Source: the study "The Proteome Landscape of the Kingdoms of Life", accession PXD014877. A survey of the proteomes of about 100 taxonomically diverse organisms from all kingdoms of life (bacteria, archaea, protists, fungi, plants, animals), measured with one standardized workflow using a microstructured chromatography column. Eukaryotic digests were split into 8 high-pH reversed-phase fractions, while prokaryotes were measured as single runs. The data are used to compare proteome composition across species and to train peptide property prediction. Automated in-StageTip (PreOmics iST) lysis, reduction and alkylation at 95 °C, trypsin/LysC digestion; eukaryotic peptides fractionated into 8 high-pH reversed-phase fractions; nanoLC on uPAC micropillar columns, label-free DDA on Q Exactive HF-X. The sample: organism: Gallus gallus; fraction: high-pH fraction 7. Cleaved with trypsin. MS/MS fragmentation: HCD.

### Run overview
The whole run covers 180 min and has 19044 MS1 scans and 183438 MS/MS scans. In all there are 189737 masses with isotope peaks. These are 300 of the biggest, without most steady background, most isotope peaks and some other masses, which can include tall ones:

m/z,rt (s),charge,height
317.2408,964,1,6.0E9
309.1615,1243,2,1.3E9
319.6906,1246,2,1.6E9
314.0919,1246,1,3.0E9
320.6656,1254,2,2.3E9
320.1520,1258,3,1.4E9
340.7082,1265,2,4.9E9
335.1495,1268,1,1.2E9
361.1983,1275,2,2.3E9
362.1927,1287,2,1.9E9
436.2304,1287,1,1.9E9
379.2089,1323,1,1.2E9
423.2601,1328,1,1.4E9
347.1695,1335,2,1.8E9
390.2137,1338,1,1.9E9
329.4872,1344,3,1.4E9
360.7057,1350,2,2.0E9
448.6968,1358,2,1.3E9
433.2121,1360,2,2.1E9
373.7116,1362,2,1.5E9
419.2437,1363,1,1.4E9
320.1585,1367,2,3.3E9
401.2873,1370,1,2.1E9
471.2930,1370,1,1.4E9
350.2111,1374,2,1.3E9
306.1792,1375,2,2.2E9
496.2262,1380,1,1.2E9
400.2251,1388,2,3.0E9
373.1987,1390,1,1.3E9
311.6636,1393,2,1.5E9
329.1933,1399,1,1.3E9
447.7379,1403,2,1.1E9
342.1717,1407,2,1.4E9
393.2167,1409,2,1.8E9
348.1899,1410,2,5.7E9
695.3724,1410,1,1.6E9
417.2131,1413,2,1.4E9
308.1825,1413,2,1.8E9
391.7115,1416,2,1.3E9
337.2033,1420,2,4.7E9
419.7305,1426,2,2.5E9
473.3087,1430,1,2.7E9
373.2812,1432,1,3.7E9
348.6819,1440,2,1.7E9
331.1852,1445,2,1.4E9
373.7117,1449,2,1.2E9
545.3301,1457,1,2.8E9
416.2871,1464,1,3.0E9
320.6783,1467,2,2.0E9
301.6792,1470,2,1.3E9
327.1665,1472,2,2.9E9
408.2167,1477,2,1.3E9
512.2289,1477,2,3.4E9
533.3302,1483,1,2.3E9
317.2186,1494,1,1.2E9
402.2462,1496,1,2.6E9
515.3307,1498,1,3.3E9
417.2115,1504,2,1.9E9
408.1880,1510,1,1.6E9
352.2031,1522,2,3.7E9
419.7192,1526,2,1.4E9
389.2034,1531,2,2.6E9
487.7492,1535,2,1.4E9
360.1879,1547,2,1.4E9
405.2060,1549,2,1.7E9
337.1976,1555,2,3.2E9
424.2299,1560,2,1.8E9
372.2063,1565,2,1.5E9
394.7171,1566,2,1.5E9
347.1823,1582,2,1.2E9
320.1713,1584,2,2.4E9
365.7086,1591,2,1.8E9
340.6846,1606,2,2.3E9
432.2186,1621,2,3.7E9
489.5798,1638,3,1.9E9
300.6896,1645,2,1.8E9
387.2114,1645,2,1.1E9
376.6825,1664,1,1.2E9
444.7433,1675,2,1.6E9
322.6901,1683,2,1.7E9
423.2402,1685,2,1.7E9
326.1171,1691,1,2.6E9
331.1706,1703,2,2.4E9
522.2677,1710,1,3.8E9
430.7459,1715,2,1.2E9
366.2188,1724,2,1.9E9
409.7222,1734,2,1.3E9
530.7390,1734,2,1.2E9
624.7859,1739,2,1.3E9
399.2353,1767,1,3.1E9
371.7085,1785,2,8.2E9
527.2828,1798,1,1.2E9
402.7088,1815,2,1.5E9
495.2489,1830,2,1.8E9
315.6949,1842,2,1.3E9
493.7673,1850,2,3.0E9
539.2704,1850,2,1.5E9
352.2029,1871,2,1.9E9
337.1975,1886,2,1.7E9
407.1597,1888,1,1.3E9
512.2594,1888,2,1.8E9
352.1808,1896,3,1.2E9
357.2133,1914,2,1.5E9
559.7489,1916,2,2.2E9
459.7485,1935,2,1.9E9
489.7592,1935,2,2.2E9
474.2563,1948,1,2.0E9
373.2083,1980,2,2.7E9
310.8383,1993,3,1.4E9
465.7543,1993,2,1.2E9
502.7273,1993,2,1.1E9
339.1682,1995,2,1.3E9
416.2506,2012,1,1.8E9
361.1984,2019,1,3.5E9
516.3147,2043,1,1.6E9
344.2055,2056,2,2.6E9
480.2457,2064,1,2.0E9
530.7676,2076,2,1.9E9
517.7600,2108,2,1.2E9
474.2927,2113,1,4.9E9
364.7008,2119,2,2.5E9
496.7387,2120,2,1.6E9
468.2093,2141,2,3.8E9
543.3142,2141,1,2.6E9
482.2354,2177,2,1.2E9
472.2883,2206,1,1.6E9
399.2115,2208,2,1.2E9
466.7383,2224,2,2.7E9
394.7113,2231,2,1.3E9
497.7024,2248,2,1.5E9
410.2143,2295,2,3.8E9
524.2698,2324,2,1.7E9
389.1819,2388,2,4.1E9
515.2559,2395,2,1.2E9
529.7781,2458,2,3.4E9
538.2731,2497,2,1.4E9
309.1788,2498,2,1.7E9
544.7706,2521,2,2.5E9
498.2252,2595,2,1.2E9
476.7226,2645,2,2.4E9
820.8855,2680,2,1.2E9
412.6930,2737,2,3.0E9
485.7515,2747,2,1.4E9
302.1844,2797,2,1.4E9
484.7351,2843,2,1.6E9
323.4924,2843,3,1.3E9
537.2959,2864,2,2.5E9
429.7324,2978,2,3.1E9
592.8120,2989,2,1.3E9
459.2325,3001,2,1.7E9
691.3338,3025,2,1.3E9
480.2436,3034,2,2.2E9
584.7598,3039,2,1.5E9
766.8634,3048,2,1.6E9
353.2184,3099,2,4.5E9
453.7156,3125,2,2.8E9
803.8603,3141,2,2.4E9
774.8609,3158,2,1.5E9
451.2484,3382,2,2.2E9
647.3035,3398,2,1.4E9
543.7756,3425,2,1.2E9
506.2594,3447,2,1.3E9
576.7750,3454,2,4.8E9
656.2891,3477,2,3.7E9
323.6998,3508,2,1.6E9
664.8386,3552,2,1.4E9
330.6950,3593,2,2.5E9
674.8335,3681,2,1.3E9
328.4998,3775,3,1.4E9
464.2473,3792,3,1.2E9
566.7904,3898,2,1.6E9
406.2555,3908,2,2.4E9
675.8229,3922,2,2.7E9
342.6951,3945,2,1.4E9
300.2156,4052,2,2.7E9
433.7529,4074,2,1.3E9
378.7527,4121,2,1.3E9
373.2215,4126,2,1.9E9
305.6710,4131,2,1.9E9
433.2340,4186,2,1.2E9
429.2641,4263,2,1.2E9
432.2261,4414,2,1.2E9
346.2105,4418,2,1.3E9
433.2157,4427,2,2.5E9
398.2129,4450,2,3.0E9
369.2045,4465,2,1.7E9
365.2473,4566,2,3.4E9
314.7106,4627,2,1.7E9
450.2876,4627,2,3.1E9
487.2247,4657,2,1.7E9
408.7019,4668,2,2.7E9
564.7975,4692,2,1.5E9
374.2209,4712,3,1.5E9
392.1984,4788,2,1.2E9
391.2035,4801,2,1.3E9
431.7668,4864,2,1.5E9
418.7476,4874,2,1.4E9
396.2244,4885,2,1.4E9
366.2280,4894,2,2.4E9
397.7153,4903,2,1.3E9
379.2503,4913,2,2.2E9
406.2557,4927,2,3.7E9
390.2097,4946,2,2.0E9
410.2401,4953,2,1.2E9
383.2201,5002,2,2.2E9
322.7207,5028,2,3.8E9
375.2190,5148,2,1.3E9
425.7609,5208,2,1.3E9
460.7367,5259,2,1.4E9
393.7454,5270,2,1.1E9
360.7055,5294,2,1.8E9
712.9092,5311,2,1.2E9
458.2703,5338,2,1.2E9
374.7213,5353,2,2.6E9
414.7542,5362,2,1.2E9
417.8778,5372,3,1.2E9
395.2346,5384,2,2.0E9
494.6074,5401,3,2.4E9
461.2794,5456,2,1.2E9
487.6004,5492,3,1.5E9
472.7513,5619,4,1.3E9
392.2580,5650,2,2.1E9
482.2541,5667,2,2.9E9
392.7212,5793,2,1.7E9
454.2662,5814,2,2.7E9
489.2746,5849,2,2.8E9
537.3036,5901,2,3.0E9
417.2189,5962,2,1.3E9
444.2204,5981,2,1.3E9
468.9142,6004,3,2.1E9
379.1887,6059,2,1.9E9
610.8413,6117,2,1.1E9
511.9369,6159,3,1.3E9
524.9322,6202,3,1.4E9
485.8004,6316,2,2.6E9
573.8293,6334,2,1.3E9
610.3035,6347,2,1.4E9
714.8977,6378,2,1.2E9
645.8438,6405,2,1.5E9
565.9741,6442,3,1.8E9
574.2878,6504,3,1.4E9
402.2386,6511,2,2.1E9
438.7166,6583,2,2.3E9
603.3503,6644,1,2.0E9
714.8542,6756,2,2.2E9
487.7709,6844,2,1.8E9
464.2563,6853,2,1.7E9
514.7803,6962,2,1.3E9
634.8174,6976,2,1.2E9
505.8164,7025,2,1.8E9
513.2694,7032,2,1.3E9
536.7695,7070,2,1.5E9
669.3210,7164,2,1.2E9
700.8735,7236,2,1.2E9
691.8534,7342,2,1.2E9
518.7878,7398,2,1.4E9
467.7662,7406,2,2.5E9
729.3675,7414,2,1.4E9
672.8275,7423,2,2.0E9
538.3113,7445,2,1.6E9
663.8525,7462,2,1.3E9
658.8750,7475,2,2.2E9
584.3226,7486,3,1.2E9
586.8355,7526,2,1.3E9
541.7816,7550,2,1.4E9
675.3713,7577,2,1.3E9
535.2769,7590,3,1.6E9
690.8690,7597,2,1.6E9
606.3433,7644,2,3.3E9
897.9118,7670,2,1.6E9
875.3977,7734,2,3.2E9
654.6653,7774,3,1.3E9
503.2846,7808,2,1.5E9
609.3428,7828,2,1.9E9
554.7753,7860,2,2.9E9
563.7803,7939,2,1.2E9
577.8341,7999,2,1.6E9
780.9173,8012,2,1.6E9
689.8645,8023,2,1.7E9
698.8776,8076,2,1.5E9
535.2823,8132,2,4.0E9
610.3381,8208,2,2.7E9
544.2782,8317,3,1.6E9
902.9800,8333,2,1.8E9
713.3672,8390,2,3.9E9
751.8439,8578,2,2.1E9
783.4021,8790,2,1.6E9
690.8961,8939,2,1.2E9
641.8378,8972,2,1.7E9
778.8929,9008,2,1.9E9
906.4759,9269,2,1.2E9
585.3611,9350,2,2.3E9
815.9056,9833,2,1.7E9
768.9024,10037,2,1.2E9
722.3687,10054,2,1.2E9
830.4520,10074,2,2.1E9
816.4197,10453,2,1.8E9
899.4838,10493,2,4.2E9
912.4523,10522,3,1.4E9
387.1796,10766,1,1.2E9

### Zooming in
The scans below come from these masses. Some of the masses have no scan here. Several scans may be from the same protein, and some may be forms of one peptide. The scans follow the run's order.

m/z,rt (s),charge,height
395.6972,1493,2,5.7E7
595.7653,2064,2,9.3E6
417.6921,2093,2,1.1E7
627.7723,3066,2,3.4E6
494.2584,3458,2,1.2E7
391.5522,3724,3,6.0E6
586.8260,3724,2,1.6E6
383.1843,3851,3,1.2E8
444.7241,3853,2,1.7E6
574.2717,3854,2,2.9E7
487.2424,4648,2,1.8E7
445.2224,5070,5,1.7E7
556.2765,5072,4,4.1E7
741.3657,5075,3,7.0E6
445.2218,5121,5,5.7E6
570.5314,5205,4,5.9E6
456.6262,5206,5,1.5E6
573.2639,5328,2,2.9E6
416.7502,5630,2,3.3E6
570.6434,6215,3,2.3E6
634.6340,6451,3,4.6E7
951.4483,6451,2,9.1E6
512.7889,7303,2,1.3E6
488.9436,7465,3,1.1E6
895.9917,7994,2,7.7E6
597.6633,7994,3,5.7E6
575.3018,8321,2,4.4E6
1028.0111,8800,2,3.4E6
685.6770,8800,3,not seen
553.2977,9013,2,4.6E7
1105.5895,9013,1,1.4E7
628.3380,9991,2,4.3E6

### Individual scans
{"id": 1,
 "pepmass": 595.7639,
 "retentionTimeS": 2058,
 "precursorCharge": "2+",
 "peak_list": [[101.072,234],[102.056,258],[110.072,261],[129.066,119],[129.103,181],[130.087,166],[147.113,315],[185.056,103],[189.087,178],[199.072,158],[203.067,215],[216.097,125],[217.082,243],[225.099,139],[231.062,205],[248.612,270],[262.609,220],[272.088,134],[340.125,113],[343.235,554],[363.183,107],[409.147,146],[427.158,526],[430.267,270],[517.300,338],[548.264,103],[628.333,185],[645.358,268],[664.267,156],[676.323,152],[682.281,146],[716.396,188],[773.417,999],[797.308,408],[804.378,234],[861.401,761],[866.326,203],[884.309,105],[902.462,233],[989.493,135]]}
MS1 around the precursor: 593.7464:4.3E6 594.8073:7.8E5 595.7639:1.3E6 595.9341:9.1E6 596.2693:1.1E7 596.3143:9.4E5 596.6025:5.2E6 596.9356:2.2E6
Proposed peptide: DDVGGAQNAGMR, confident
Interpreted peaks: 363.183 = y3, 548.264 = y5, 676.323 = y6, 804.378 = y8, 861.401 = y9, 231.062 = b2, 203.067 = a2, 101.072 = imm Q
Probable co-eluting peptide: HSDSPASDSEGAQSSPVK (3+), giving 147.113 = y1, 225.099 = b2, 340.125 = b3, 343.235 = y3, 427.158 = b4, 430.267 = y4, 517.300 = y5, 645.358 = y6, 682.281 = b7, 716.396 = y7, 773.417 = y8, 797.308 = b8, 902.462 = y9, 989.493 = y10

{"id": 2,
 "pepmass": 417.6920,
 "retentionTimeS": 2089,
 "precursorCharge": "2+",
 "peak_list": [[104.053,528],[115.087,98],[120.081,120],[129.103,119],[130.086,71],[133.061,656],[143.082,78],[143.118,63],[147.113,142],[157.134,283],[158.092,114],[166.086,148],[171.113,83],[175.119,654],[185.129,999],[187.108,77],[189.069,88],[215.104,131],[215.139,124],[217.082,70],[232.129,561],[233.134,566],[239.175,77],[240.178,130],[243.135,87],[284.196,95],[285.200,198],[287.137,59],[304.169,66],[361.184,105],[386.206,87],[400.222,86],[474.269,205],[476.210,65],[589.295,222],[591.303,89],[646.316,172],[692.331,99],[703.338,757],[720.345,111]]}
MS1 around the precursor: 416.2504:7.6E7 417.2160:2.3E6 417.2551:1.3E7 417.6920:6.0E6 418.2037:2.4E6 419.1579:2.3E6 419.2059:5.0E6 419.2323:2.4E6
Proposed peptide: MGGDIAN(deam)R, confident
Interpreted peaks: 175.119 = y1, 361.184 = y3, 474.269 = y4, 589.295 = y5, 646.316 = y6, 703.338 = y7, 189.069 = b2, 158.092 = y1-NH3, 104.053 = imm M

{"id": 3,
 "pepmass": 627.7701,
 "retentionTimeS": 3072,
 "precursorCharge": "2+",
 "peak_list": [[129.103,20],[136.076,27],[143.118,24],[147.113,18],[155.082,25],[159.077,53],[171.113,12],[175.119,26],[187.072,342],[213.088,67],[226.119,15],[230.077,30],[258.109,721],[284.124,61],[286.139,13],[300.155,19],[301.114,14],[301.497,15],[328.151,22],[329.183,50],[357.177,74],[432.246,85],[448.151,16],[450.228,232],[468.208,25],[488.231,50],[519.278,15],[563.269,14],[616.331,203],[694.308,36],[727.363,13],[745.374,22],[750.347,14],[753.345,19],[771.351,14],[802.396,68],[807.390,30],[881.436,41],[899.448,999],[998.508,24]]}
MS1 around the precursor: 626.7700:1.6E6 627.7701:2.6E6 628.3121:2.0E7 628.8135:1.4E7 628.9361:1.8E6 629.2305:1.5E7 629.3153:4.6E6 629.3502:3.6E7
Proposed peptide: (cam)-GDAM(ox)IMEETGK, unlikely
Interpreted peaks: 147.113 = y1, 563.269 = y5, 694.308 = y6, 807.390 = y7, 230.077 = b2, 301.114 = b3, 448.151 = b4, 129.103 = y1-H2O

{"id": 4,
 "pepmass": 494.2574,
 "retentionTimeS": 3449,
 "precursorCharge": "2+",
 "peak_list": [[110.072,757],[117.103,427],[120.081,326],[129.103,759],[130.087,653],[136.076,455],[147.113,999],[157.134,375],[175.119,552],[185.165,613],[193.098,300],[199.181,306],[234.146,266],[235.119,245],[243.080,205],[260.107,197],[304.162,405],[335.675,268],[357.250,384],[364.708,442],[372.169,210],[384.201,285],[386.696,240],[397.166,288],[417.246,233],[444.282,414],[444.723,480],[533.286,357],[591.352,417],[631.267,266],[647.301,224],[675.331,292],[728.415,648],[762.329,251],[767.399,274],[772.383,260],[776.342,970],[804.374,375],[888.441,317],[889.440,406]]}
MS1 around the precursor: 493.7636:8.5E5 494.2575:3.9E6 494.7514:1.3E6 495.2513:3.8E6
Proposed peptide: VC(cam)HFSPLK, likely; else VC(cam)HFSPIK, unlikely
Interpreted peaks, assuming the first: 147.113 = y1, 357.250 = y3, 444.282 = y4, 591.352 = y5, 728.415 = y6, 364.708 = y6 2+, 888.441 = y7, 444.723 = y7 2+, 260.107 = b2, 397.166 = b3, 631.267 = b5, 129.103 = y1-H2O, 130.087 = y1-NH3, 372.169 = internal HFS, 110.072 = imm H, 120.081 = imm F

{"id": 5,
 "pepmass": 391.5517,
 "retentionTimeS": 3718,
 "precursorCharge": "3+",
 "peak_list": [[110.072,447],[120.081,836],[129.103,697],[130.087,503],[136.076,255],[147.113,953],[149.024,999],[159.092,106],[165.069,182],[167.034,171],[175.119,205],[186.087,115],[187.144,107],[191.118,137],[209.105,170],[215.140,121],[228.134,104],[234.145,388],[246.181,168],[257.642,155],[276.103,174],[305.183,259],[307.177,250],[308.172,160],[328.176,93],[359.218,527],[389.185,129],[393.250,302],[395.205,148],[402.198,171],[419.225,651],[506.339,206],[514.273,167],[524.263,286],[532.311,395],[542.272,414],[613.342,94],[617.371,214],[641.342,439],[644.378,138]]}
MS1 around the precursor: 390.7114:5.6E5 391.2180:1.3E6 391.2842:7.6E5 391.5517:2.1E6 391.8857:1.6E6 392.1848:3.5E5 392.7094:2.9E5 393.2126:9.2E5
Proposed peptide: VAHSFVINASK, confident
Interpreted peaks: 147.113 = y1, 234.145 = y2, 305.183 = y3, 419.225 = y4, 532.311 = y5, 308.172 = b3, 395.205 = b4, 542.272 = b5, 641.342 = b6, 129.103 = y1-H2O, 130.087 = y1-NH3, 402.198 = y4-NH3, 524.263 = b5-H2O, 613.342 = a6, 186.087 = internal NA, 209.105 = internal AH, 228.134 = internal IN, 110.072 = imm H, 120.081 = imm F

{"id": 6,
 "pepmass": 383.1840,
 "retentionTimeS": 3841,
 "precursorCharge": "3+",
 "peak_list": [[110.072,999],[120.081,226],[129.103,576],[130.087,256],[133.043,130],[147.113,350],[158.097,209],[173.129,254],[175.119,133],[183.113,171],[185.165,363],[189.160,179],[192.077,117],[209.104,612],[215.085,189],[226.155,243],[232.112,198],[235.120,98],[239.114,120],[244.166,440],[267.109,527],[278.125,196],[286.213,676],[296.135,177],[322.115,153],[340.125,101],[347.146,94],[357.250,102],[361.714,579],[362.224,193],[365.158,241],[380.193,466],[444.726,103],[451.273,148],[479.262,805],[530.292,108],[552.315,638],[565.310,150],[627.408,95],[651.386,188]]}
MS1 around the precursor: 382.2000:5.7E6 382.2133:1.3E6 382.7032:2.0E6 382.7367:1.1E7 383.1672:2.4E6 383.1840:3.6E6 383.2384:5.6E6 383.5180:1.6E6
Proposed peptide: C(cam)VC(cam)HFSPLK, unlikely; else C(cam)VC(cam)HFSPIK, unlikely
Interpreted peaks, assuming the first: 147.113 = y1, 357.250 = y3, 444.726 = y7 2+, 129.103 = y1-H2O, 130.087 = y1-NH3, 133.043 = a1, 232.112 = a2, 110.072 = imm H, 120.081 = imm F

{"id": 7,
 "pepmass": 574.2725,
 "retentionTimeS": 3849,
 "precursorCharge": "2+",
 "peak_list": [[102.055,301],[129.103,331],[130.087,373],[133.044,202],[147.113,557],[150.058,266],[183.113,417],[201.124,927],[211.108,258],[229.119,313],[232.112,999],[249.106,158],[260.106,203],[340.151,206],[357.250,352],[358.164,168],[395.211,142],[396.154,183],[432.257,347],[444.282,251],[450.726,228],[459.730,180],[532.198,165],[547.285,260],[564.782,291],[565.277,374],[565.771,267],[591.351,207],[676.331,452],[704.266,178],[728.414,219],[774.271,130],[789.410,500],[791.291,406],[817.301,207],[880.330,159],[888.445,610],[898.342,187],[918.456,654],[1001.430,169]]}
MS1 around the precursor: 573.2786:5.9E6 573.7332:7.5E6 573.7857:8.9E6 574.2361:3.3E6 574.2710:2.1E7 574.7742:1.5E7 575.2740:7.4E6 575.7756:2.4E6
Proposed peptide: C(cam)VC(cam)HFSPLK, likely; else C(cam)VC(cam)HFSPIK, unlikely
Interpreted peaks, assuming the first: 147.113 = y1, 357.250 = y3, 444.282 = y4, 591.351 = y5, 728.414 = y6, 888.445 = y7, 260.106 = b2, 704.266 = b5, 791.291 = b6, 396.154 = b6 2+, 1001.430 = b8, 129.103 = y1-H2O, 130.087 = y1-NH3, 133.044 = a1, 232.112 = a2, 532.198 = internal C(cam)HFS

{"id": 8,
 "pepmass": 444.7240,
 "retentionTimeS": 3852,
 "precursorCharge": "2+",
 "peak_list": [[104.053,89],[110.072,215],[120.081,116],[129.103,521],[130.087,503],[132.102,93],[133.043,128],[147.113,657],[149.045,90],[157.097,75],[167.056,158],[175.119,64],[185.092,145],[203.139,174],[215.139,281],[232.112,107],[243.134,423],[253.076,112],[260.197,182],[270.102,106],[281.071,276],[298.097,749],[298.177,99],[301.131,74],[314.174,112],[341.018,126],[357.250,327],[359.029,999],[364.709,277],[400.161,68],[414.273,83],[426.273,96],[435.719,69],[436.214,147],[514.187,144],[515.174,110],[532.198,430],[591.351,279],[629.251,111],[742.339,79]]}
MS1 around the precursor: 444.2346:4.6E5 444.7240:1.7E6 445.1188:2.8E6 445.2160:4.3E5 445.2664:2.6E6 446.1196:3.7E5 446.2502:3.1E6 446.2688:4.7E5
Proposed peptide: C(cam)HFSPLK, likely; else C(cam)HFSPIK, unlikely
Interpreted peaks, assuming the first: 147.113 = y1, 260.197 = y2, 357.250 = y3, 591.351 = y5, 364.709 = y6 2+, 298.097 = b2, 532.198 = b4, 629.251 = b5, 742.339 = b6, 129.103 = y1-H2O, 130.087 = y1-NH3, 426.273 = y4-H2O, 514.187 = b4-H2O, 133.043 = a1, 270.102 = a2, 435.719 = parent-H2O 2+, 436.214 = parent-NH3 2+, 157.097 = internal SP-CO, 185.092 = internal SP, 298.177 = internal SPL, 110.072 = imm H, 120.081 = imm F

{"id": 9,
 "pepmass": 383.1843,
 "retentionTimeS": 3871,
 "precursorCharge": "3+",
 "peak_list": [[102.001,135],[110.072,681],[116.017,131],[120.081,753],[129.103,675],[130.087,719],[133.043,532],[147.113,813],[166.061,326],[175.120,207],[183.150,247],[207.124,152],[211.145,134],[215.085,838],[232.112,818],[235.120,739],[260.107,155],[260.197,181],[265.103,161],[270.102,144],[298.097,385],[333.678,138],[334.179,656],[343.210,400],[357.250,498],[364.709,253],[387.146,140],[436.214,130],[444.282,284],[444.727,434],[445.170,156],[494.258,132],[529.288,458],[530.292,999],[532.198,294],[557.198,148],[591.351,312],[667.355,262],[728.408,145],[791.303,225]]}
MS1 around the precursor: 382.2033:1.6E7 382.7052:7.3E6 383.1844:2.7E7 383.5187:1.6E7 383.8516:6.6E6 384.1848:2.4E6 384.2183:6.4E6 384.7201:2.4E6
Proposed peptide: C(cam)VC(cam)HFSPLK, likely; else C(cam)VC(cam)HFSPIK, unlikely
Interpreted peaks, assuming the first: 147.113 = y1, 260.197 = y2, 357.250 = y3, 444.282 = y4, 591.351 = y5, 728.408 = y6, 364.709 = y6 2+, 444.727 = y7 2+, 494.258 = y8 2+, 260.107 = b2, 557.198 = b4, 791.303 = b6, 129.103 = y1-H2O, 130.087 = y1-NH3, 436.214 = y7-NH3 2+, 387.146 = b6-H2O 2+, 133.043 = a1, 232.112 = a2, 183.150 = internal PL-CO, 211.145 = internal PL, 270.102 = internal C(cam)H-CO, 298.097 = internal C(cam)H, 532.198 = internal C(cam)HFS, 110.072 = imm H, 120.081 = imm F

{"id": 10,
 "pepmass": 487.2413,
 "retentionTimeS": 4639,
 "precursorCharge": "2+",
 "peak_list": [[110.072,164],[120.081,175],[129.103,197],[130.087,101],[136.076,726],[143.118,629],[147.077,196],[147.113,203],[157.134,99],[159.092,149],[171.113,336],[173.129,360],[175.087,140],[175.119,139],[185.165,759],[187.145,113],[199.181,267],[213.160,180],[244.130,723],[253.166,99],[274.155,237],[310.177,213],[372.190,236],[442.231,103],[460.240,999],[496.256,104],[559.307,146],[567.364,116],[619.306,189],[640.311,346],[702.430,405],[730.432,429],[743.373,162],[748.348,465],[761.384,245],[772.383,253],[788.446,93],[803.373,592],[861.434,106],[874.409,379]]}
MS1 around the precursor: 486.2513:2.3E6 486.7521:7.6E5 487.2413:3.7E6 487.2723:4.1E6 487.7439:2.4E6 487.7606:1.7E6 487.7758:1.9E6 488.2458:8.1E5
Proposed peptide: VAYGSWYK, confident
Interpreted peaks: 147.113 = y1, 310.177 = y2, 496.256 = y3, 640.311 = y5, 803.373 = y6, 874.409 = y7, 171.113 = b2, 129.103 = y1-H2O, 130.087 = y1-NH3, 143.118 = a2, 136.076 = imm Y, 159.092 = imm W

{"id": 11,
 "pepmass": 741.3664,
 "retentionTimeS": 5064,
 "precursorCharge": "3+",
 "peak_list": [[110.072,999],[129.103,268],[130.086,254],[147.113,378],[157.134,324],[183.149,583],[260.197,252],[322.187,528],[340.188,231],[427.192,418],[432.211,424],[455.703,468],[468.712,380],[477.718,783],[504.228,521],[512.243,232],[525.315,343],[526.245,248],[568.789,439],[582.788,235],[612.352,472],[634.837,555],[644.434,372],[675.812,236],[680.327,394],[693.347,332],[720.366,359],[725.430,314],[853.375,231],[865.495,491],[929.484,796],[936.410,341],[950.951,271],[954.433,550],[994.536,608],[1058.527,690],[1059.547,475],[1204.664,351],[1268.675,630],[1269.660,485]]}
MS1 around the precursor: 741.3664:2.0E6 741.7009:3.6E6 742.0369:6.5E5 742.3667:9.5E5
Proposed peptide: IAHSFHC(cam)TPIEGM(ox)LSHQLK, confident
Interpreted peaks: 147.113 = y1, 260.197 = y2, 525.315 = y4, 612.352 = y5, 725.430 = y6, 929.484 = y8, 1058.527 = y9, 1268.675 = y11, 634.837 = y11 2+, 950.951 = y16 2+, 322.187 = b3, 693.347 = b6, 853.375 = b7, 427.192 = b7 2+, 954.433 = b8, 477.718 = b8 2+, 526.245 = b9 2+, 582.788 = b10 2+, 675.812 = b12 2+, 129.103 = y1-H2O, 130.086 = y1-NH3, 865.495 = y8-CH4SO, 994.536 = y9-CH4SO, 1204.664 = y11-CH4SO, 936.410 = b8-H2O, 468.712 = b8-H2O 2+, 157.134 = a2, 340.188 = internal PIE, 110.072 = imm H

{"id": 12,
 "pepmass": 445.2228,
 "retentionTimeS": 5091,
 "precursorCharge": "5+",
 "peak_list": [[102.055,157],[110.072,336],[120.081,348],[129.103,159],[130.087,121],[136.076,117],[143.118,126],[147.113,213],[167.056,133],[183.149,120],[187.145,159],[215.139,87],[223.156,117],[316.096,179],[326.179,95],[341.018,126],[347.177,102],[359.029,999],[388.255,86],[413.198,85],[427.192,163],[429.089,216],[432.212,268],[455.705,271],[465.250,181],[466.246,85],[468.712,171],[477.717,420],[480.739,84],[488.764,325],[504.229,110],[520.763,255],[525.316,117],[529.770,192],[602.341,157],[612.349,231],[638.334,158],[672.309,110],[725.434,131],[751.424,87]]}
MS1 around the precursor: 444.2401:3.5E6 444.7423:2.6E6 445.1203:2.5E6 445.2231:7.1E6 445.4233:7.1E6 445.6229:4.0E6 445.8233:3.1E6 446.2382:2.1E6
The same neutral mass as scan 11, at another charge and at about the same time. Recurring here: that scan's b7 2+, b8 2+, y1, y4, y5 and y6.
Proposed peptide: IAHSFHC(cam)TPIEGM(ox)LSHQLK, confident
Interpreted peaks: 147.113 = y1, 388.255 = y3, 525.316 = y4, 612.349 = y5, 725.434 = y6, 465.250 = y8 2+, 529.770 = y9 2+, 347.177 = b6 2+, 427.192 = b7 2+, 477.717 = b8 2+, 129.103 = y1-H2O, 130.087 = y1-NH3, 520.763 = y9-H2O 2+, 468.712 = b8-H2O 2+, 466.246 = internal LSHQ, 102.055 = imm E, 110.072 = imm H, 120.081 = imm F

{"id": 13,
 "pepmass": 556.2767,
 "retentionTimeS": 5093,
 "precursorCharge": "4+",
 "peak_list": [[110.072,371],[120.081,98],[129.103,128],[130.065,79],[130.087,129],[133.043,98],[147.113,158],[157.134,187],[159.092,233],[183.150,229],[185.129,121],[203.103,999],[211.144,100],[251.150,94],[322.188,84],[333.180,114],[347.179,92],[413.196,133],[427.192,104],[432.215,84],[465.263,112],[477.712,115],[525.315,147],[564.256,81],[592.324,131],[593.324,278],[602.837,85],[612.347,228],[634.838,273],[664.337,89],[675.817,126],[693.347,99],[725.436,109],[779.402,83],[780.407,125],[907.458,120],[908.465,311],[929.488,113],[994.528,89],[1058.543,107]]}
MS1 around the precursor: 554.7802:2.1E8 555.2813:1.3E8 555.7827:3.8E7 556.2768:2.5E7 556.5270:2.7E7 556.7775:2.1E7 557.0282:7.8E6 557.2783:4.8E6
The same neutral mass as scan 12, at another charge and at about the same time. Recurring here: that scan's b6 2+, b7 2+, b8 2+, y1, y4, y5 and y6.
Proposed peptide: IAHSFHC(cam)TPIEGM(ox)LSHQLK, confident
Interpreted peaks: 147.113 = y1, 525.315 = y4, 612.347 = y5, 725.436 = y6, 929.488 = y8, 634.838 = y11 2+, 185.129 = b2, 322.188 = b3, 693.347 = b6, 347.179 = b6 2+, 427.192 = b7 2+, 477.712 = b8 2+, 675.817 = b12 2+, 129.103 = y1-H2O, 130.087 = y1-NH3, 994.528 = y9-CH4SO, 602.837 = y11-CH4SO 2+, 157.134 = a2, 183.150 = internal PI-CO, 211.144 = internal PI, 110.072 = imm H, 120.081 = imm F, 133.043 = imm C(cam)

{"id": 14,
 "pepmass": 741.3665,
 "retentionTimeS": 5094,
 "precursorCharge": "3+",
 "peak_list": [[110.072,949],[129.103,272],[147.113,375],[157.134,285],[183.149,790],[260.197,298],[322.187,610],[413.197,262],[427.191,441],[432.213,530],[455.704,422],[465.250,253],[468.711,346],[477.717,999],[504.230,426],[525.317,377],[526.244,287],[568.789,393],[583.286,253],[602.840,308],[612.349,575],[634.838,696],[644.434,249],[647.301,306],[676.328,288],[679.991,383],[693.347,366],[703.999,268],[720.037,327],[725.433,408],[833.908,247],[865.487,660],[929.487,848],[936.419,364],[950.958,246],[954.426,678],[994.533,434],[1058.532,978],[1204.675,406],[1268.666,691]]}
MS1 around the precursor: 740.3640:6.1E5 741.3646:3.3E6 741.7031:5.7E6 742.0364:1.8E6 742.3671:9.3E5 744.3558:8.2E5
Same neutral mass as scan 13, at another charge and at about the same time. The peaks in common include scan 13's b7 2+, b8 2+, y1, y4, y5, y6, y8 and y11 2+.
Proposed peptide: IAHSFHC(cam)TPIEGM(ox)LSHQLK, confident
Interpreted peaks: 147.113 = y1, 260.197 = y2, 525.317 = y4, 612.349 = y5, 725.433 = y6, 929.487 = y8, 465.250 = y8 2+, 1058.532 = y9, 1268.666 = y11, 634.838 = y11 2+, 833.908 = y14 2+, 950.958 = y16 2+, 679.991 = y17 3+, 322.187 = b3, 693.347 = b6, 427.191 = b7 2+, 954.426 = b8, 477.717 = b8 2+, 526.244 = b9 2+, 647.301 = b11 2+, 129.103 = y1-H2O, 865.487 = y8-CH4SO, 994.533 = y9-CH4SO, 1204.675 = y11-CH4SO, 602.840 = y11-CH4SO 2+, 936.419 = b8-H2O, 468.711 = b8-H2O 2+, 157.134 = a2, 720.037 = parent-CH4SO 3+, 110.072 = imm H

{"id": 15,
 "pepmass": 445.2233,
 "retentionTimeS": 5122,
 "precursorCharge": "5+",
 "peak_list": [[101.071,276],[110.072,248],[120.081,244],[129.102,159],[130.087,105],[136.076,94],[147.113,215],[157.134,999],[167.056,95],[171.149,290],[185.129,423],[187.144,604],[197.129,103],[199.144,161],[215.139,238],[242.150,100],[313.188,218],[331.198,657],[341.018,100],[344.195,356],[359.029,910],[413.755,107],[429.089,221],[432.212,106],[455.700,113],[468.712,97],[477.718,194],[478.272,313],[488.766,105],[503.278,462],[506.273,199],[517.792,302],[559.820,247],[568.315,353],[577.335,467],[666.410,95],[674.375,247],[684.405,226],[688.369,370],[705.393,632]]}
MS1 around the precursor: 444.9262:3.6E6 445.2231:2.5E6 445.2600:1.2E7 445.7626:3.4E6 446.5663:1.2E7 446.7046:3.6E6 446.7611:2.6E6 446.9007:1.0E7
The same neutral mass as scan 13, at another charge and at about the same time. Shared peaks include scan 13's b2, b8 2+ and y1.
Proposed peptide: IAHSFHC(cam)TPIEGM(ox)LSHQLK, possible
Interpreted peaks: 147.113 = y1, 185.129 = b2, 477.718 = b8 2+, 129.102 = y1-H2O, 130.087 = y1-NH3, 468.712 = b8-H2O 2+, 157.134 = a2, 101.071 = imm Q, 110.072 = imm H, 120.081 = imm F

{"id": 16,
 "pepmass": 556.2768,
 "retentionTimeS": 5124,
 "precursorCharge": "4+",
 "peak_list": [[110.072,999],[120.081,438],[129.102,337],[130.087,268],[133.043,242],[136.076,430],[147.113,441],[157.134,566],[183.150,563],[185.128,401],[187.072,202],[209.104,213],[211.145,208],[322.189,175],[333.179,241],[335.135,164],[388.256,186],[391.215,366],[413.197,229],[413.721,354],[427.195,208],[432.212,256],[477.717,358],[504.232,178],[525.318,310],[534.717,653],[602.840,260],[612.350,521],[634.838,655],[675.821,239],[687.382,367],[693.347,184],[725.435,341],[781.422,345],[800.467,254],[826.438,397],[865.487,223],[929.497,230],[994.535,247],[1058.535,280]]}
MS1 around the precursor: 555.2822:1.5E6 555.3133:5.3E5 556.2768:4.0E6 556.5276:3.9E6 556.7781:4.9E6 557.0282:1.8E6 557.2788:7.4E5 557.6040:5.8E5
The same precursor as scan 13. Recurring here: that scan's b8 2+, b12 2+, y1, y4, y5, y6, y8 and y11 2+.
Proposed peptide: IAHSFHC(cam)TPIEGM(ox)LSHQLK, confident
Interpreted peaks: 147.113 = y1, 388.256 = y3, 525.318 = y4, 612.350 = y5, 725.435 = y6, 929.497 = y8, 1058.535 = y9, 391.215 = y10 3+, 634.838 = y11 2+, 185.128 = b2, 322.189 = b3, 693.347 = b6, 427.195 = b7 2+, 477.717 = b8 2+, 675.821 = b12 2+, 129.102 = y1-H2O, 130.087 = y1-NH3, 994.535 = y9-CH4SO, 602.840 = y11-CH4SO 2+, 157.134 = a2, 183.150 = internal PI-CO, 187.072 = internal EG, 209.104 = internal AH, 211.145 = internal PI, 110.072 = imm H, 120.081 = imm F, 133.043 = imm C(cam)

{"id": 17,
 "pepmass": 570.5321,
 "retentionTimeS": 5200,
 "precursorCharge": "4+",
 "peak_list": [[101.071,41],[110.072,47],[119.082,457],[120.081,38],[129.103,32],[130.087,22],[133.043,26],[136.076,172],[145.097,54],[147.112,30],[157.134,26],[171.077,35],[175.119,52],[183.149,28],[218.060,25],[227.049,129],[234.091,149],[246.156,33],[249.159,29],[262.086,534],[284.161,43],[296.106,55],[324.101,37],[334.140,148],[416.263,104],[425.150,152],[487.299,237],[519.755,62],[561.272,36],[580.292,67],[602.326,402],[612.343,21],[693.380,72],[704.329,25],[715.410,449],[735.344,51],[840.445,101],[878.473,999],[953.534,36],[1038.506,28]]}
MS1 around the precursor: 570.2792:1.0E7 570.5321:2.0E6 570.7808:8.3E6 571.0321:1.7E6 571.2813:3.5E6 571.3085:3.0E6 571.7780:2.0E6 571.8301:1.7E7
Proposed peptide: IAHSFH(cam)C(cam)TPIEGM(ox)LSHQLK, unlikely; else IAH(cam)SFHC(cam)TPIEGM(ox)LSHQLK, unlikely
Interpreted peaks, assuming the first: 147.112 = y1, 612.343 = y5, 704.329 = b12 2+, 129.103 = y1-H2O, 130.087 = y1-NH3, 157.134 = a2, 101.071 = imm Q, 110.072 = imm H, 120.081 = imm F, 133.043 = imm C(cam)

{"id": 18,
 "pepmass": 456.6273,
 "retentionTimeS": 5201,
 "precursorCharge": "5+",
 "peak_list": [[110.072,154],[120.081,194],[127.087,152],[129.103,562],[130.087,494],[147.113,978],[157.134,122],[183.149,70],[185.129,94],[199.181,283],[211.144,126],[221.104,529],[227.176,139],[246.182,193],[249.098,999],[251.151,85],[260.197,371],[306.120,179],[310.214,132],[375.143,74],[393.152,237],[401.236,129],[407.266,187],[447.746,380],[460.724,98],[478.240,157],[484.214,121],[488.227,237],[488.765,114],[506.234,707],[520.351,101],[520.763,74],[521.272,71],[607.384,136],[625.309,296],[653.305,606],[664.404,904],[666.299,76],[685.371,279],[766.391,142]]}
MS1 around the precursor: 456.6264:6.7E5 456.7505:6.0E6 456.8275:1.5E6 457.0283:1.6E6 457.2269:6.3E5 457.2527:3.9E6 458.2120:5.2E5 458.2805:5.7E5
Proposed peptide: none found

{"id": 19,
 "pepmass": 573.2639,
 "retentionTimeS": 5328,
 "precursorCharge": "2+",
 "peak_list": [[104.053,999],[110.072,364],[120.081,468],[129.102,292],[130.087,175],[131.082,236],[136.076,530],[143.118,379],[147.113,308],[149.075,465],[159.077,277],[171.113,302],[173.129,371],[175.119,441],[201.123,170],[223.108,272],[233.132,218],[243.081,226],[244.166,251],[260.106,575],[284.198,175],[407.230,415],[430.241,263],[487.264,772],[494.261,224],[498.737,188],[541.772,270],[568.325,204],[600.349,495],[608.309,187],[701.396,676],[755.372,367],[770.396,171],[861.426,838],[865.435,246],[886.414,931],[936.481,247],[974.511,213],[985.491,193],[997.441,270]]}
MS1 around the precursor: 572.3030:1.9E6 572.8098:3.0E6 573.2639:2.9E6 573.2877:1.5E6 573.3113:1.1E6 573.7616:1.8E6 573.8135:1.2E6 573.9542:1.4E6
Proposed peptide: MQMFNSPYK, probable
Interpreted peaks: 147.113 = y1, 407.230 = y3, 494.261 = y4, 608.309 = y5, 755.372 = y6, 886.414 = y7, 260.106 = b2, 129.102 = y1-H2O, 130.087 = y1-NH3, 997.441 = y8-NH3, 498.737 = y8-H2O 2+, 243.081 = b2-NH3, 104.053 = imm M, 120.081 = imm F, 136.076 = imm Y

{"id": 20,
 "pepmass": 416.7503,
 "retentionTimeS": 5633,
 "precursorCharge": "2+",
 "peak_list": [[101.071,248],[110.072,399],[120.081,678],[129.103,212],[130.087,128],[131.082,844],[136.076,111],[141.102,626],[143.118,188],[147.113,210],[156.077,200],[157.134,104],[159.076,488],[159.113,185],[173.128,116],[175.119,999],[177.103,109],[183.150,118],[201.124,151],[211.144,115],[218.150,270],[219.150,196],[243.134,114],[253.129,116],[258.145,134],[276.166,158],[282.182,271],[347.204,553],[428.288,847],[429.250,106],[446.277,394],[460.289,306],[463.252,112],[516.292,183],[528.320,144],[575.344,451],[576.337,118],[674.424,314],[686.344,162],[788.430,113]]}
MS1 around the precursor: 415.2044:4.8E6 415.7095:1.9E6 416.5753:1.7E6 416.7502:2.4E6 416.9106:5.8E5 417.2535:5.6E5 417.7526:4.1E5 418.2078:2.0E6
Proposed peptide: SAVFPLAK, confident
Interpreted peaks: 147.113 = y1, 218.150 = y2, 428.288 = y4, 674.424 = y6, 159.076 = b2, 258.145 = b3, 129.103 = y1-H2O, 130.087 = y1-NH3, 201.124 = y2-NH3, 131.082 = a2, 282.182 = internal PLA, 429.250 = internal FPLA, 120.081 = imm F

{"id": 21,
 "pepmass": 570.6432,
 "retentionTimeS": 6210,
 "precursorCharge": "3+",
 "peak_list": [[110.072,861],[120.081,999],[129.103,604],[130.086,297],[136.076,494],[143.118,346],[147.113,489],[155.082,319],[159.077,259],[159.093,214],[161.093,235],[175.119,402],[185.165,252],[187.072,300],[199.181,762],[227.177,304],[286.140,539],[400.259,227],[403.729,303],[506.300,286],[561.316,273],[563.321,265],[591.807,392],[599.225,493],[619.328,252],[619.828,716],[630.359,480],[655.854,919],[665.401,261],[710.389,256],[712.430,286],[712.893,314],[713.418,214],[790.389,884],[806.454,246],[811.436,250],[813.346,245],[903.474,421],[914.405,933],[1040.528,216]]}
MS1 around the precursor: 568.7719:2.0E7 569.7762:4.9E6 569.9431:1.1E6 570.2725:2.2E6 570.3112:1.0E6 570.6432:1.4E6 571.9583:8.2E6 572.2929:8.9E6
Proposed peptide: ADVIKAAHLC(cam)AEAALR as its M+1 isotope, confident
Interpreted peaks: 175.119 = y1, 630.359 = y6, 790.389 = y7, 903.474 = y8, 1040.528 = y9, 591.807 = y11 2+, 655.854 = y12 2+, 187.072 = b2, 286.140 = b3, 806.454 = b8, 403.729 = b8 2+, 159.077 = a2, 110.072 = imm H

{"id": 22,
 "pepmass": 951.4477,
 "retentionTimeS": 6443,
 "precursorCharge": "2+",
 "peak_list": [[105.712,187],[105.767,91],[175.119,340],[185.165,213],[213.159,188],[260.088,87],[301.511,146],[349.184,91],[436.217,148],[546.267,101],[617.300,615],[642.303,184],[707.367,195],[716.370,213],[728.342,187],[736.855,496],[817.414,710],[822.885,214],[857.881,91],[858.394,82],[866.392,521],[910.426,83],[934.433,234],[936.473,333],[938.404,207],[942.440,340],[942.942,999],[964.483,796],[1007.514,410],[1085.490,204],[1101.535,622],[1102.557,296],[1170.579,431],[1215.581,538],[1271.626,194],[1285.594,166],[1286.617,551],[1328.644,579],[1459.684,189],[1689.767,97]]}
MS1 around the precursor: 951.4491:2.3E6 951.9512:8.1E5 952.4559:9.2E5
Proposed peptide: GISGDWANHFTVAQNER, confident
Interpreted peaks: 175.119 = y1, 546.267 = y4, 617.300 = y5, 716.370 = y6, 817.414 = y7, 964.483 = y8, 1101.535 = y9, 1215.581 = y10, 1286.617 = y11, 736.855 = y12 2+, 822.885 = y14 2+, 866.392 = y15 2+, 938.404 = b9, 1085.490 = b10, 1285.594 = b12, 728.342 = y12-NH3 2+, 857.881 = y15-NH3 2+, 942.440 = parent-H2O 2+, 942.942 = parent-NH3 2+, 260.088 = internal SGD

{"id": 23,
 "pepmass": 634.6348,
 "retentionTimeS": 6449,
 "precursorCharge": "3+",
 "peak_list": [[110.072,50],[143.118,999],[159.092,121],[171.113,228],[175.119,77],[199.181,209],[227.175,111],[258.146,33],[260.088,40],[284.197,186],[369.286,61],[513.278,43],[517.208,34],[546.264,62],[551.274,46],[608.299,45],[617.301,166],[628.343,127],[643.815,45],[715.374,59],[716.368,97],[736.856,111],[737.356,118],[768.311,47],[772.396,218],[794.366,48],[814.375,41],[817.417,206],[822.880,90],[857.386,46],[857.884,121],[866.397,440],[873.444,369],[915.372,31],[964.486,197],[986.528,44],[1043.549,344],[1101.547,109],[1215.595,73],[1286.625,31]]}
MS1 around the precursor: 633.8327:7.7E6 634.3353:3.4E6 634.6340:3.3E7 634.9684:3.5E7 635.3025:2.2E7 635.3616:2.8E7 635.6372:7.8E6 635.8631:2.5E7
Same neutral mass as scan 22, in a different charge state and at about the same time. Recurring here: scan 22's y7, y8, y9, y10, y11, y12 2+, y14 2+ and y15 2+.
Proposed peptide: GISGDWANHFTVAQNER, confident
Interpreted peaks: 175.119 = y1, 546.264 = y4, 617.301 = y5, 716.368 = y6, 817.417 = y7, 964.486 = y8, 1101.547 = y9, 551.274 = y9 2+, 1215.595 = y10, 608.299 = y10 2+, 1286.625 = y11, 643.815 = y11 2+, 736.856 = y12 2+, 794.366 = y13 2+, 822.880 = y14 2+, 866.397 = y15 2+, 171.113 = b2, 258.146 = b3, 857.386 = y15-H2O 2+, 857.884 = y15-NH3 2+, 143.118 = a2, 260.088 = internal SGD, 110.072 = imm H, 159.092 = imm W, 737.356 = y12 2+ iso1
Probable co-eluting peptide: LLGLTGSPEQVR (2+), giving 227.175 = b2, 284.197 = b3, 628.343 = y5, 715.374 = y6, 772.396 = y7, 873.444 = y8, 986.528 = y9, 1043.549 = y10

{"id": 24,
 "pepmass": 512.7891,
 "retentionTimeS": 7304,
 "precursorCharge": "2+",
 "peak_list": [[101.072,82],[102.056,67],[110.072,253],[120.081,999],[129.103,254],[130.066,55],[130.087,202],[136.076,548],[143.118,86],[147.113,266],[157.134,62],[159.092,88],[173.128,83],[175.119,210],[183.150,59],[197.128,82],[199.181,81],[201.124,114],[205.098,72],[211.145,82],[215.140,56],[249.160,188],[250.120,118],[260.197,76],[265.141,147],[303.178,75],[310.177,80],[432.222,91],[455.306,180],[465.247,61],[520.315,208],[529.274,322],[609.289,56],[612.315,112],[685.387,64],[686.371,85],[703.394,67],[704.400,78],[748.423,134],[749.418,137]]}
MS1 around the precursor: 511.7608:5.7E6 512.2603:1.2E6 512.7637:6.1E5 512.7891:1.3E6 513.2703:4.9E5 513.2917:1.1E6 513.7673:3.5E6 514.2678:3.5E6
Proposed peptide: LYDIPLYK, probable; else IPYIYDIK, unlikely
Interpreted peaks, assuming the first: 147.113 = y1, 310.177 = y2, 520.315 = y4, 748.423 = y6, 129.103 = y1-H2O, 130.087 = y1-NH3, 249.160 = a2, 136.076 = imm Y

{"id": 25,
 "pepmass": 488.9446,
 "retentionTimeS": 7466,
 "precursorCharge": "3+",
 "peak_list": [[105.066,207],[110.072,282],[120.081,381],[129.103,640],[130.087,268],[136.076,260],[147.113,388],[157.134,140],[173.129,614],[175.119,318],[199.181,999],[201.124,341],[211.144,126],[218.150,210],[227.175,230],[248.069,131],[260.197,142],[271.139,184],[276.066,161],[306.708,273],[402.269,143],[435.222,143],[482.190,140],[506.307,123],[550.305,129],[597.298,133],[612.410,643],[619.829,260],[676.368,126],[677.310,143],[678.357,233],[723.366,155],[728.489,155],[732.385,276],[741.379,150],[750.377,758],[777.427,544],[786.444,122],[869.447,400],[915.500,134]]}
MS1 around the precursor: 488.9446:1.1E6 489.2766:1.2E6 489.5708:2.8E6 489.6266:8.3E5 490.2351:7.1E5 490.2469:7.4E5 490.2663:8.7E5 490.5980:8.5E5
Proposed peptide: LLGVNVHSEDLLR, likely
Interpreted peaks: 175.119 = y1, 732.385 = y6, 869.447 = y7, 435.222 = y7 2+, 619.829 = y11 2+, 676.368 = y12 2+, 227.175 = b2, 199.181 = a2, 271.139 = internal GVN, 110.072 = imm H

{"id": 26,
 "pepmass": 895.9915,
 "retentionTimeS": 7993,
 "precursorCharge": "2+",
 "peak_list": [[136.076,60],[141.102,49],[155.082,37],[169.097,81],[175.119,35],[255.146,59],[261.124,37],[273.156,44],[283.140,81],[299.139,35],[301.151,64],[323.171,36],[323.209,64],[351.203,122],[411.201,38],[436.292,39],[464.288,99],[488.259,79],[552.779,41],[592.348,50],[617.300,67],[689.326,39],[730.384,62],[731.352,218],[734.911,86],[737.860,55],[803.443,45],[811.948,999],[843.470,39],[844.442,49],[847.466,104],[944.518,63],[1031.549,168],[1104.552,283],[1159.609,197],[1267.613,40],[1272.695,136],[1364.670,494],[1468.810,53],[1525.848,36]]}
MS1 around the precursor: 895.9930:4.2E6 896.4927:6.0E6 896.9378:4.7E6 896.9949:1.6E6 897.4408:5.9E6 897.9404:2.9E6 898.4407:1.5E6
Proposed peptide: PAPGPVLQSTLLEGGAGAR, confident
Interpreted peaks: 175.119 = y1, 488.259 = y6, 617.300 = y7, 730.384 = y8, 843.470 = y9, 944.518 = y10, 1031.549 = y11, 1159.609 = y12, 1272.695 = y13, 1468.810 = y15, 734.911 = y15 2+, 1525.848 = y16, 811.948 = y17 2+, 169.097 = b2, 323.171 = b4, 847.466 = b9, 141.102 = a2, 155.082 = internal PG, 351.203 = internal PGPV, 464.288 = internal PGPVL, 592.348 = internal PGPVLQ

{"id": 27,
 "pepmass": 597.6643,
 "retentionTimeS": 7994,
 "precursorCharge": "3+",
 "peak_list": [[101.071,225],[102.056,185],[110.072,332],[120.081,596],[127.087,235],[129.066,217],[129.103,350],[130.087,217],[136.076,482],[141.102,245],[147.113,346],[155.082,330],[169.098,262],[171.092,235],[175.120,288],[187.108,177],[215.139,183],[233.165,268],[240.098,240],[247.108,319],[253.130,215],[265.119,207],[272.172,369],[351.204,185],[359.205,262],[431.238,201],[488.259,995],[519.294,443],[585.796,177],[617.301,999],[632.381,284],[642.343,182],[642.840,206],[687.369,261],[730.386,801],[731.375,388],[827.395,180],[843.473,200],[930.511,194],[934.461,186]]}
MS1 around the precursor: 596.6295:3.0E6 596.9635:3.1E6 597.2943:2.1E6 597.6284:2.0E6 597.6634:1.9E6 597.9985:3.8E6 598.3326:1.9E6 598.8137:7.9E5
The same neutral mass as scan 26, at another charge and at about the same time. The peaks in common include scan 26's b2, y1, y6, y7, y8 and y9.
Proposed peptide: PAPGPVLQSTLLEGGAGAR, confident
Interpreted peaks: 175.120 = y1, 431.238 = y5, 488.259 = y6, 617.301 = y7, 730.386 = y8, 843.473 = y9, 169.098 = b2, 519.294 = b6, 632.381 = b7, 930.511 = b10-H2O, 141.102 = a2, 351.204 = internal PGPV, 101.071 = imm Q, 102.056 = imm E

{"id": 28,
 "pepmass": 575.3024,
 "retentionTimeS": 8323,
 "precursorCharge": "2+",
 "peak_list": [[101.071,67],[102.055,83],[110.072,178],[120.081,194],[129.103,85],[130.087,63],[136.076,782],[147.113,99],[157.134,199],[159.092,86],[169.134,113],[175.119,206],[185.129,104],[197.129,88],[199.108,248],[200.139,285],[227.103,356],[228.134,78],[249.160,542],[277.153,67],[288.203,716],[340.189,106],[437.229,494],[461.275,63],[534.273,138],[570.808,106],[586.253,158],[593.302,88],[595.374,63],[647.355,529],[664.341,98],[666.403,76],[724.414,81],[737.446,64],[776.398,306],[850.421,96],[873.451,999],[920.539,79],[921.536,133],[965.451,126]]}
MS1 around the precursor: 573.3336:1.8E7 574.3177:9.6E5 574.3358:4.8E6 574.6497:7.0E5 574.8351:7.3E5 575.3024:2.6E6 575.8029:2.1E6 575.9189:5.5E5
Proposed peptide: LYPELMDLR, probable
Interpreted peaks: 175.119 = y1, 288.203 = y2, 534.273 = y4, 647.355 = y5, 776.398 = y6, 873.451 = y7, 437.229 = y7 2+, 277.153 = b2, 249.160 = a2, 199.108 = internal PE-CO, 227.103 = internal PE, 340.189 = internal PEL, 586.253 = internal PELMD, 102.055 = imm E, 136.076 = imm Y

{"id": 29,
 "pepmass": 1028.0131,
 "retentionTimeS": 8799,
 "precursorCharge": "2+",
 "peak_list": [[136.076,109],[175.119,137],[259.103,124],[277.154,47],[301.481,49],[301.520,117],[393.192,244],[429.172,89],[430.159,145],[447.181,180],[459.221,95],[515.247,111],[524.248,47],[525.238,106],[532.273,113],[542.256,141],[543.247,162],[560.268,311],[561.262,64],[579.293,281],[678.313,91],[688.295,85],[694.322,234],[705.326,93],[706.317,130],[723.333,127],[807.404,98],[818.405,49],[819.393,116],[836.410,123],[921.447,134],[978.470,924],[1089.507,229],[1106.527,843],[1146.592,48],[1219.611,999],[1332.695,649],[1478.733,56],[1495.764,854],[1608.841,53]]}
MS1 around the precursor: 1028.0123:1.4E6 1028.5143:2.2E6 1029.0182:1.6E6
Proposed peptide: TSSGNIYLLQGNIDSVSMR, confident
Interpreted peaks: 175.119 = y1, 393.192 = y3, 579.293 = y5, 694.322 = y6, 807.404 = y7, 921.447 = y8, 978.470 = y9, 1106.527 = y10, 1219.611 = y11, 1332.695 = y12, 1495.764 = y13, 1608.841 = y14, 447.181 = b5, 560.268 = b6, 723.333 = b7, 836.410 = b8, 1089.507 = y10-NH3, 1478.733 = y13-NH3, 429.172 = b5-H2O, 430.159 = b5-NH3, 542.256 = b6-H2O, 543.247 = b6-NH3, 705.326 = b7-H2O, 818.405 = b8-H2O, 819.393 = b8-NH3, 532.273 = a6, 259.103 = internal SGN, 277.154 = internal IY, 136.076 = imm Y

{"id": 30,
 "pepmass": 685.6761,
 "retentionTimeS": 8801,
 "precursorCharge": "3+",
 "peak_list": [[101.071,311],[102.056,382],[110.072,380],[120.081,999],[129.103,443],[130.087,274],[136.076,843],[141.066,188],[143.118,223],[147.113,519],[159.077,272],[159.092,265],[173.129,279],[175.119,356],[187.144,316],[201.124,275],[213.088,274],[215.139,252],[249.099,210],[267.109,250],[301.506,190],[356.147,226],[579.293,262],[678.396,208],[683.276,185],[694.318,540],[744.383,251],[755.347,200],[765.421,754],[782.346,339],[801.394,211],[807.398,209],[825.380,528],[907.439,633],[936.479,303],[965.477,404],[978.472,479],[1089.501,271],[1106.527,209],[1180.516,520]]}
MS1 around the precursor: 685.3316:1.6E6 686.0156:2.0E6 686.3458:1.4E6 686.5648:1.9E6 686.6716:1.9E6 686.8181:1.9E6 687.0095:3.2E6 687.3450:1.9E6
The same neutral mass as scan 29, in a different charge state and at about the same time. Shared peaks include scan 29's y1, y5, y6, y7, y9 and y10.
Proposed peptide: TSSGNIYLLQGNIDSVSMR, probable
Interpreted peaks: 175.119 = y1, 579.293 = y5, 694.318 = y6, 807.398 = y7, 978.472 = y9, 1106.527 = y10, 1089.501 = y10-NH3, 101.071 = imm Q, 136.076 = imm Y

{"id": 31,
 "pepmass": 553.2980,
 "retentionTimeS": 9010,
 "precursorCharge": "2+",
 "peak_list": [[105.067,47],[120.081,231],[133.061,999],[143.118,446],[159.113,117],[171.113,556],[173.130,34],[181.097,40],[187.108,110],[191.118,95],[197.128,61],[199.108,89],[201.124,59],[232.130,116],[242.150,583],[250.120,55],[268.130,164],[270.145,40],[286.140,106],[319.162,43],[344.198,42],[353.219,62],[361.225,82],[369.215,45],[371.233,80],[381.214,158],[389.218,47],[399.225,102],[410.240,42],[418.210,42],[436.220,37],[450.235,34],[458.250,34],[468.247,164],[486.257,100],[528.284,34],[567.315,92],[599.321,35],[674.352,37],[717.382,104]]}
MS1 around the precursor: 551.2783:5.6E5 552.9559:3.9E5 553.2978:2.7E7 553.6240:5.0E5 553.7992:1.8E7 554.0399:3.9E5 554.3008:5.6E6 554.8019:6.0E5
Proposed peptide: GIAFPTSISVN, confident
Interpreted peaks: 133.061 = y1, 232.130 = y2, 319.162 = y3, 717.382 = y7, 171.113 = b2, 242.150 = b3, 389.218 = b4, 674.352 = b7, 143.118 = a2, 361.225 = a4, 159.113 = internal SV-CO, 173.130 = internal SI-CO, 181.097 = internal PT-H2O, 187.108 = internal SV, 199.108 = internal PT, 201.124 = internal SI, 268.130 = internal PTS-H2O, 286.140 = internal PTS, 399.225 = internal PTSI, 486.257 = internal PTSIS, 120.081 = imm F

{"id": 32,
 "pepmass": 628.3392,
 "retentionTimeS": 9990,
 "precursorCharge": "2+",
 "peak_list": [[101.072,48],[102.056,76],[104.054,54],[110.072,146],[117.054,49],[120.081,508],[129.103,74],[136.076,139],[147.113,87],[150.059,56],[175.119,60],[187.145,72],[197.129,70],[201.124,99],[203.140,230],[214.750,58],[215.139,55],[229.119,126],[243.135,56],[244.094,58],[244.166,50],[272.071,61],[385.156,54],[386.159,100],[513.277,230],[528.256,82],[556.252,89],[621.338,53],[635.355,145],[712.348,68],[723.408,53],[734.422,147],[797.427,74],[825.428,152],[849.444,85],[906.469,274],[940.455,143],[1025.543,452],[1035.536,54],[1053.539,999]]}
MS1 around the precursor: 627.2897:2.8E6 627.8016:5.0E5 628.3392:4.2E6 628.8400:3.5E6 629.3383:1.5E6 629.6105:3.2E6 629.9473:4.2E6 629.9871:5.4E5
Proposed peptide: IDLGVHVDGFIA, confident
Interpreted peaks: 203.140 = y2, 229.119 = b2, 635.355 = b6, 734.422 = b7, 849.444 = b8, 906.469 = b9, 1053.539 = b10, 1035.536 = b10-H2O, 201.124 = a2, 1025.543 = a10, 110.072 = imm H, 120.081 = imm F

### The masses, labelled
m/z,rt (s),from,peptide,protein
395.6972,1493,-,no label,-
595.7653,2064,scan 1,DDVGGAQNAGMR,HDHD2
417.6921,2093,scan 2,MGGDIAN(deam)R,PA2G4
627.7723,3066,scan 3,(cam)-GDAM(ox)IMEETGK (only a guess),"PA2G4, if the peptide is right"
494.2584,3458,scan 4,VC(cam)HFSPLK (I or L uncertain),PA2G4
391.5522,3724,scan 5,VAHSFVINASK,PA2G4
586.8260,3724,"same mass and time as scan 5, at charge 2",VAHSFVINASK,PA2G4
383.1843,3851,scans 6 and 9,C(cam)VC(cam)HFSPLK (I or L uncertain),PA2G4
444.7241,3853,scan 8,C(cam)HFSPLK (I or L uncertain),PA2G4
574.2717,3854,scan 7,C(cam)VC(cam)HFSPLK (I or L uncertain),PA2G4
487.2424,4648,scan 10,VAYGSWYK,SULT1E1
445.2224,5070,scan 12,IAHSFHC(cam)TPIEGM(ox)LSHQLK,PA2G4
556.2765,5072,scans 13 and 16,IAHSFHC(cam)TPIEGM(ox)LSHQLK,PA2G4
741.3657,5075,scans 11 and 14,IAHSFHC(cam)TPIEGM(ox)LSHQLK,PA2G4
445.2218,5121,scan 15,IAHSFHC(cam)TPIEGM(ox)LSHQLK (uncertain),"PA2G4, if the peptide is right"
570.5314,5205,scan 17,IAHSFH(cam)C(cam)TPIEGM(ox)LSHQLK (only a guess),"PA2G4, if the peptide is right"
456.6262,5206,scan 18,no label,-
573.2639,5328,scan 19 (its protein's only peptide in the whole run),MQMFNSPYK,SLC25A37 (rests on one peptide)
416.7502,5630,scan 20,SAVFPLAK,MIS18BP1
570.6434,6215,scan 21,ADVIKAAHLC(cam)AEAALR as its M+1 isotope,PA2G4
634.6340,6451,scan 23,GISGDWANHFTVAQNER,SULT1E1
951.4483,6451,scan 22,GISGDWANHFTVAQNER,SULT1E1
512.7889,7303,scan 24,LYDIPLYK,SULT1E1
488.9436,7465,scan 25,LLGVNVHSEDLLR (uncertain),"GPCPD1, if the peptide is right"
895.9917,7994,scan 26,PAPGPVLQSTLLEGGAGAR,MIS18BP1
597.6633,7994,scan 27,PAPGPVLQSTLLEGGAGAR,MIS18BP1
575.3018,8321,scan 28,LYPELMDLR,GPCPD1
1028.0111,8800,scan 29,TSSGNIYLLQGNIDSVSMR,MIS18BP1
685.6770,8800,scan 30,TSSGNIYLLQGNIDSVSMR,MIS18BP1
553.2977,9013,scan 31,GIAFPTSISVN,PA2G4
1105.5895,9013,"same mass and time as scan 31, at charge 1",GIAFPTSISVN,PA2G4
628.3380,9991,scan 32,IDLGVHVDGFIA,PA2G4

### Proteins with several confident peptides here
- Scans 2, 4, 5, 7, 8, 9, 11, 12, 13, 14, 16, 21, 31 and 32: 9 peptides of Proliferation-associated protein 2G4 (PA2G4, A0A1D5P7C6). These scans cover residues 23-30, 73-83, 85-93, 108-119, 121-131, 140-155 and 173-191 of its 394 residues. Scans 3, 6, 15 and 17 may belong here too.
- Scans 10, 22, 23 and 24: 3 peptides of Sulfotransferase (SULT1E1, F1NMA2). These scans cover residues 14-21, 166-173 and 258-274 of its 294 residues.
- Scans 20, 26, 27, 29 and 30: 3 peptides of Mis18-binding protein 1 (MIS18BP1, A0A8V0Z4U5). These scans cover residues 45-63, 400-418 and 987-994 of its 1088 residues.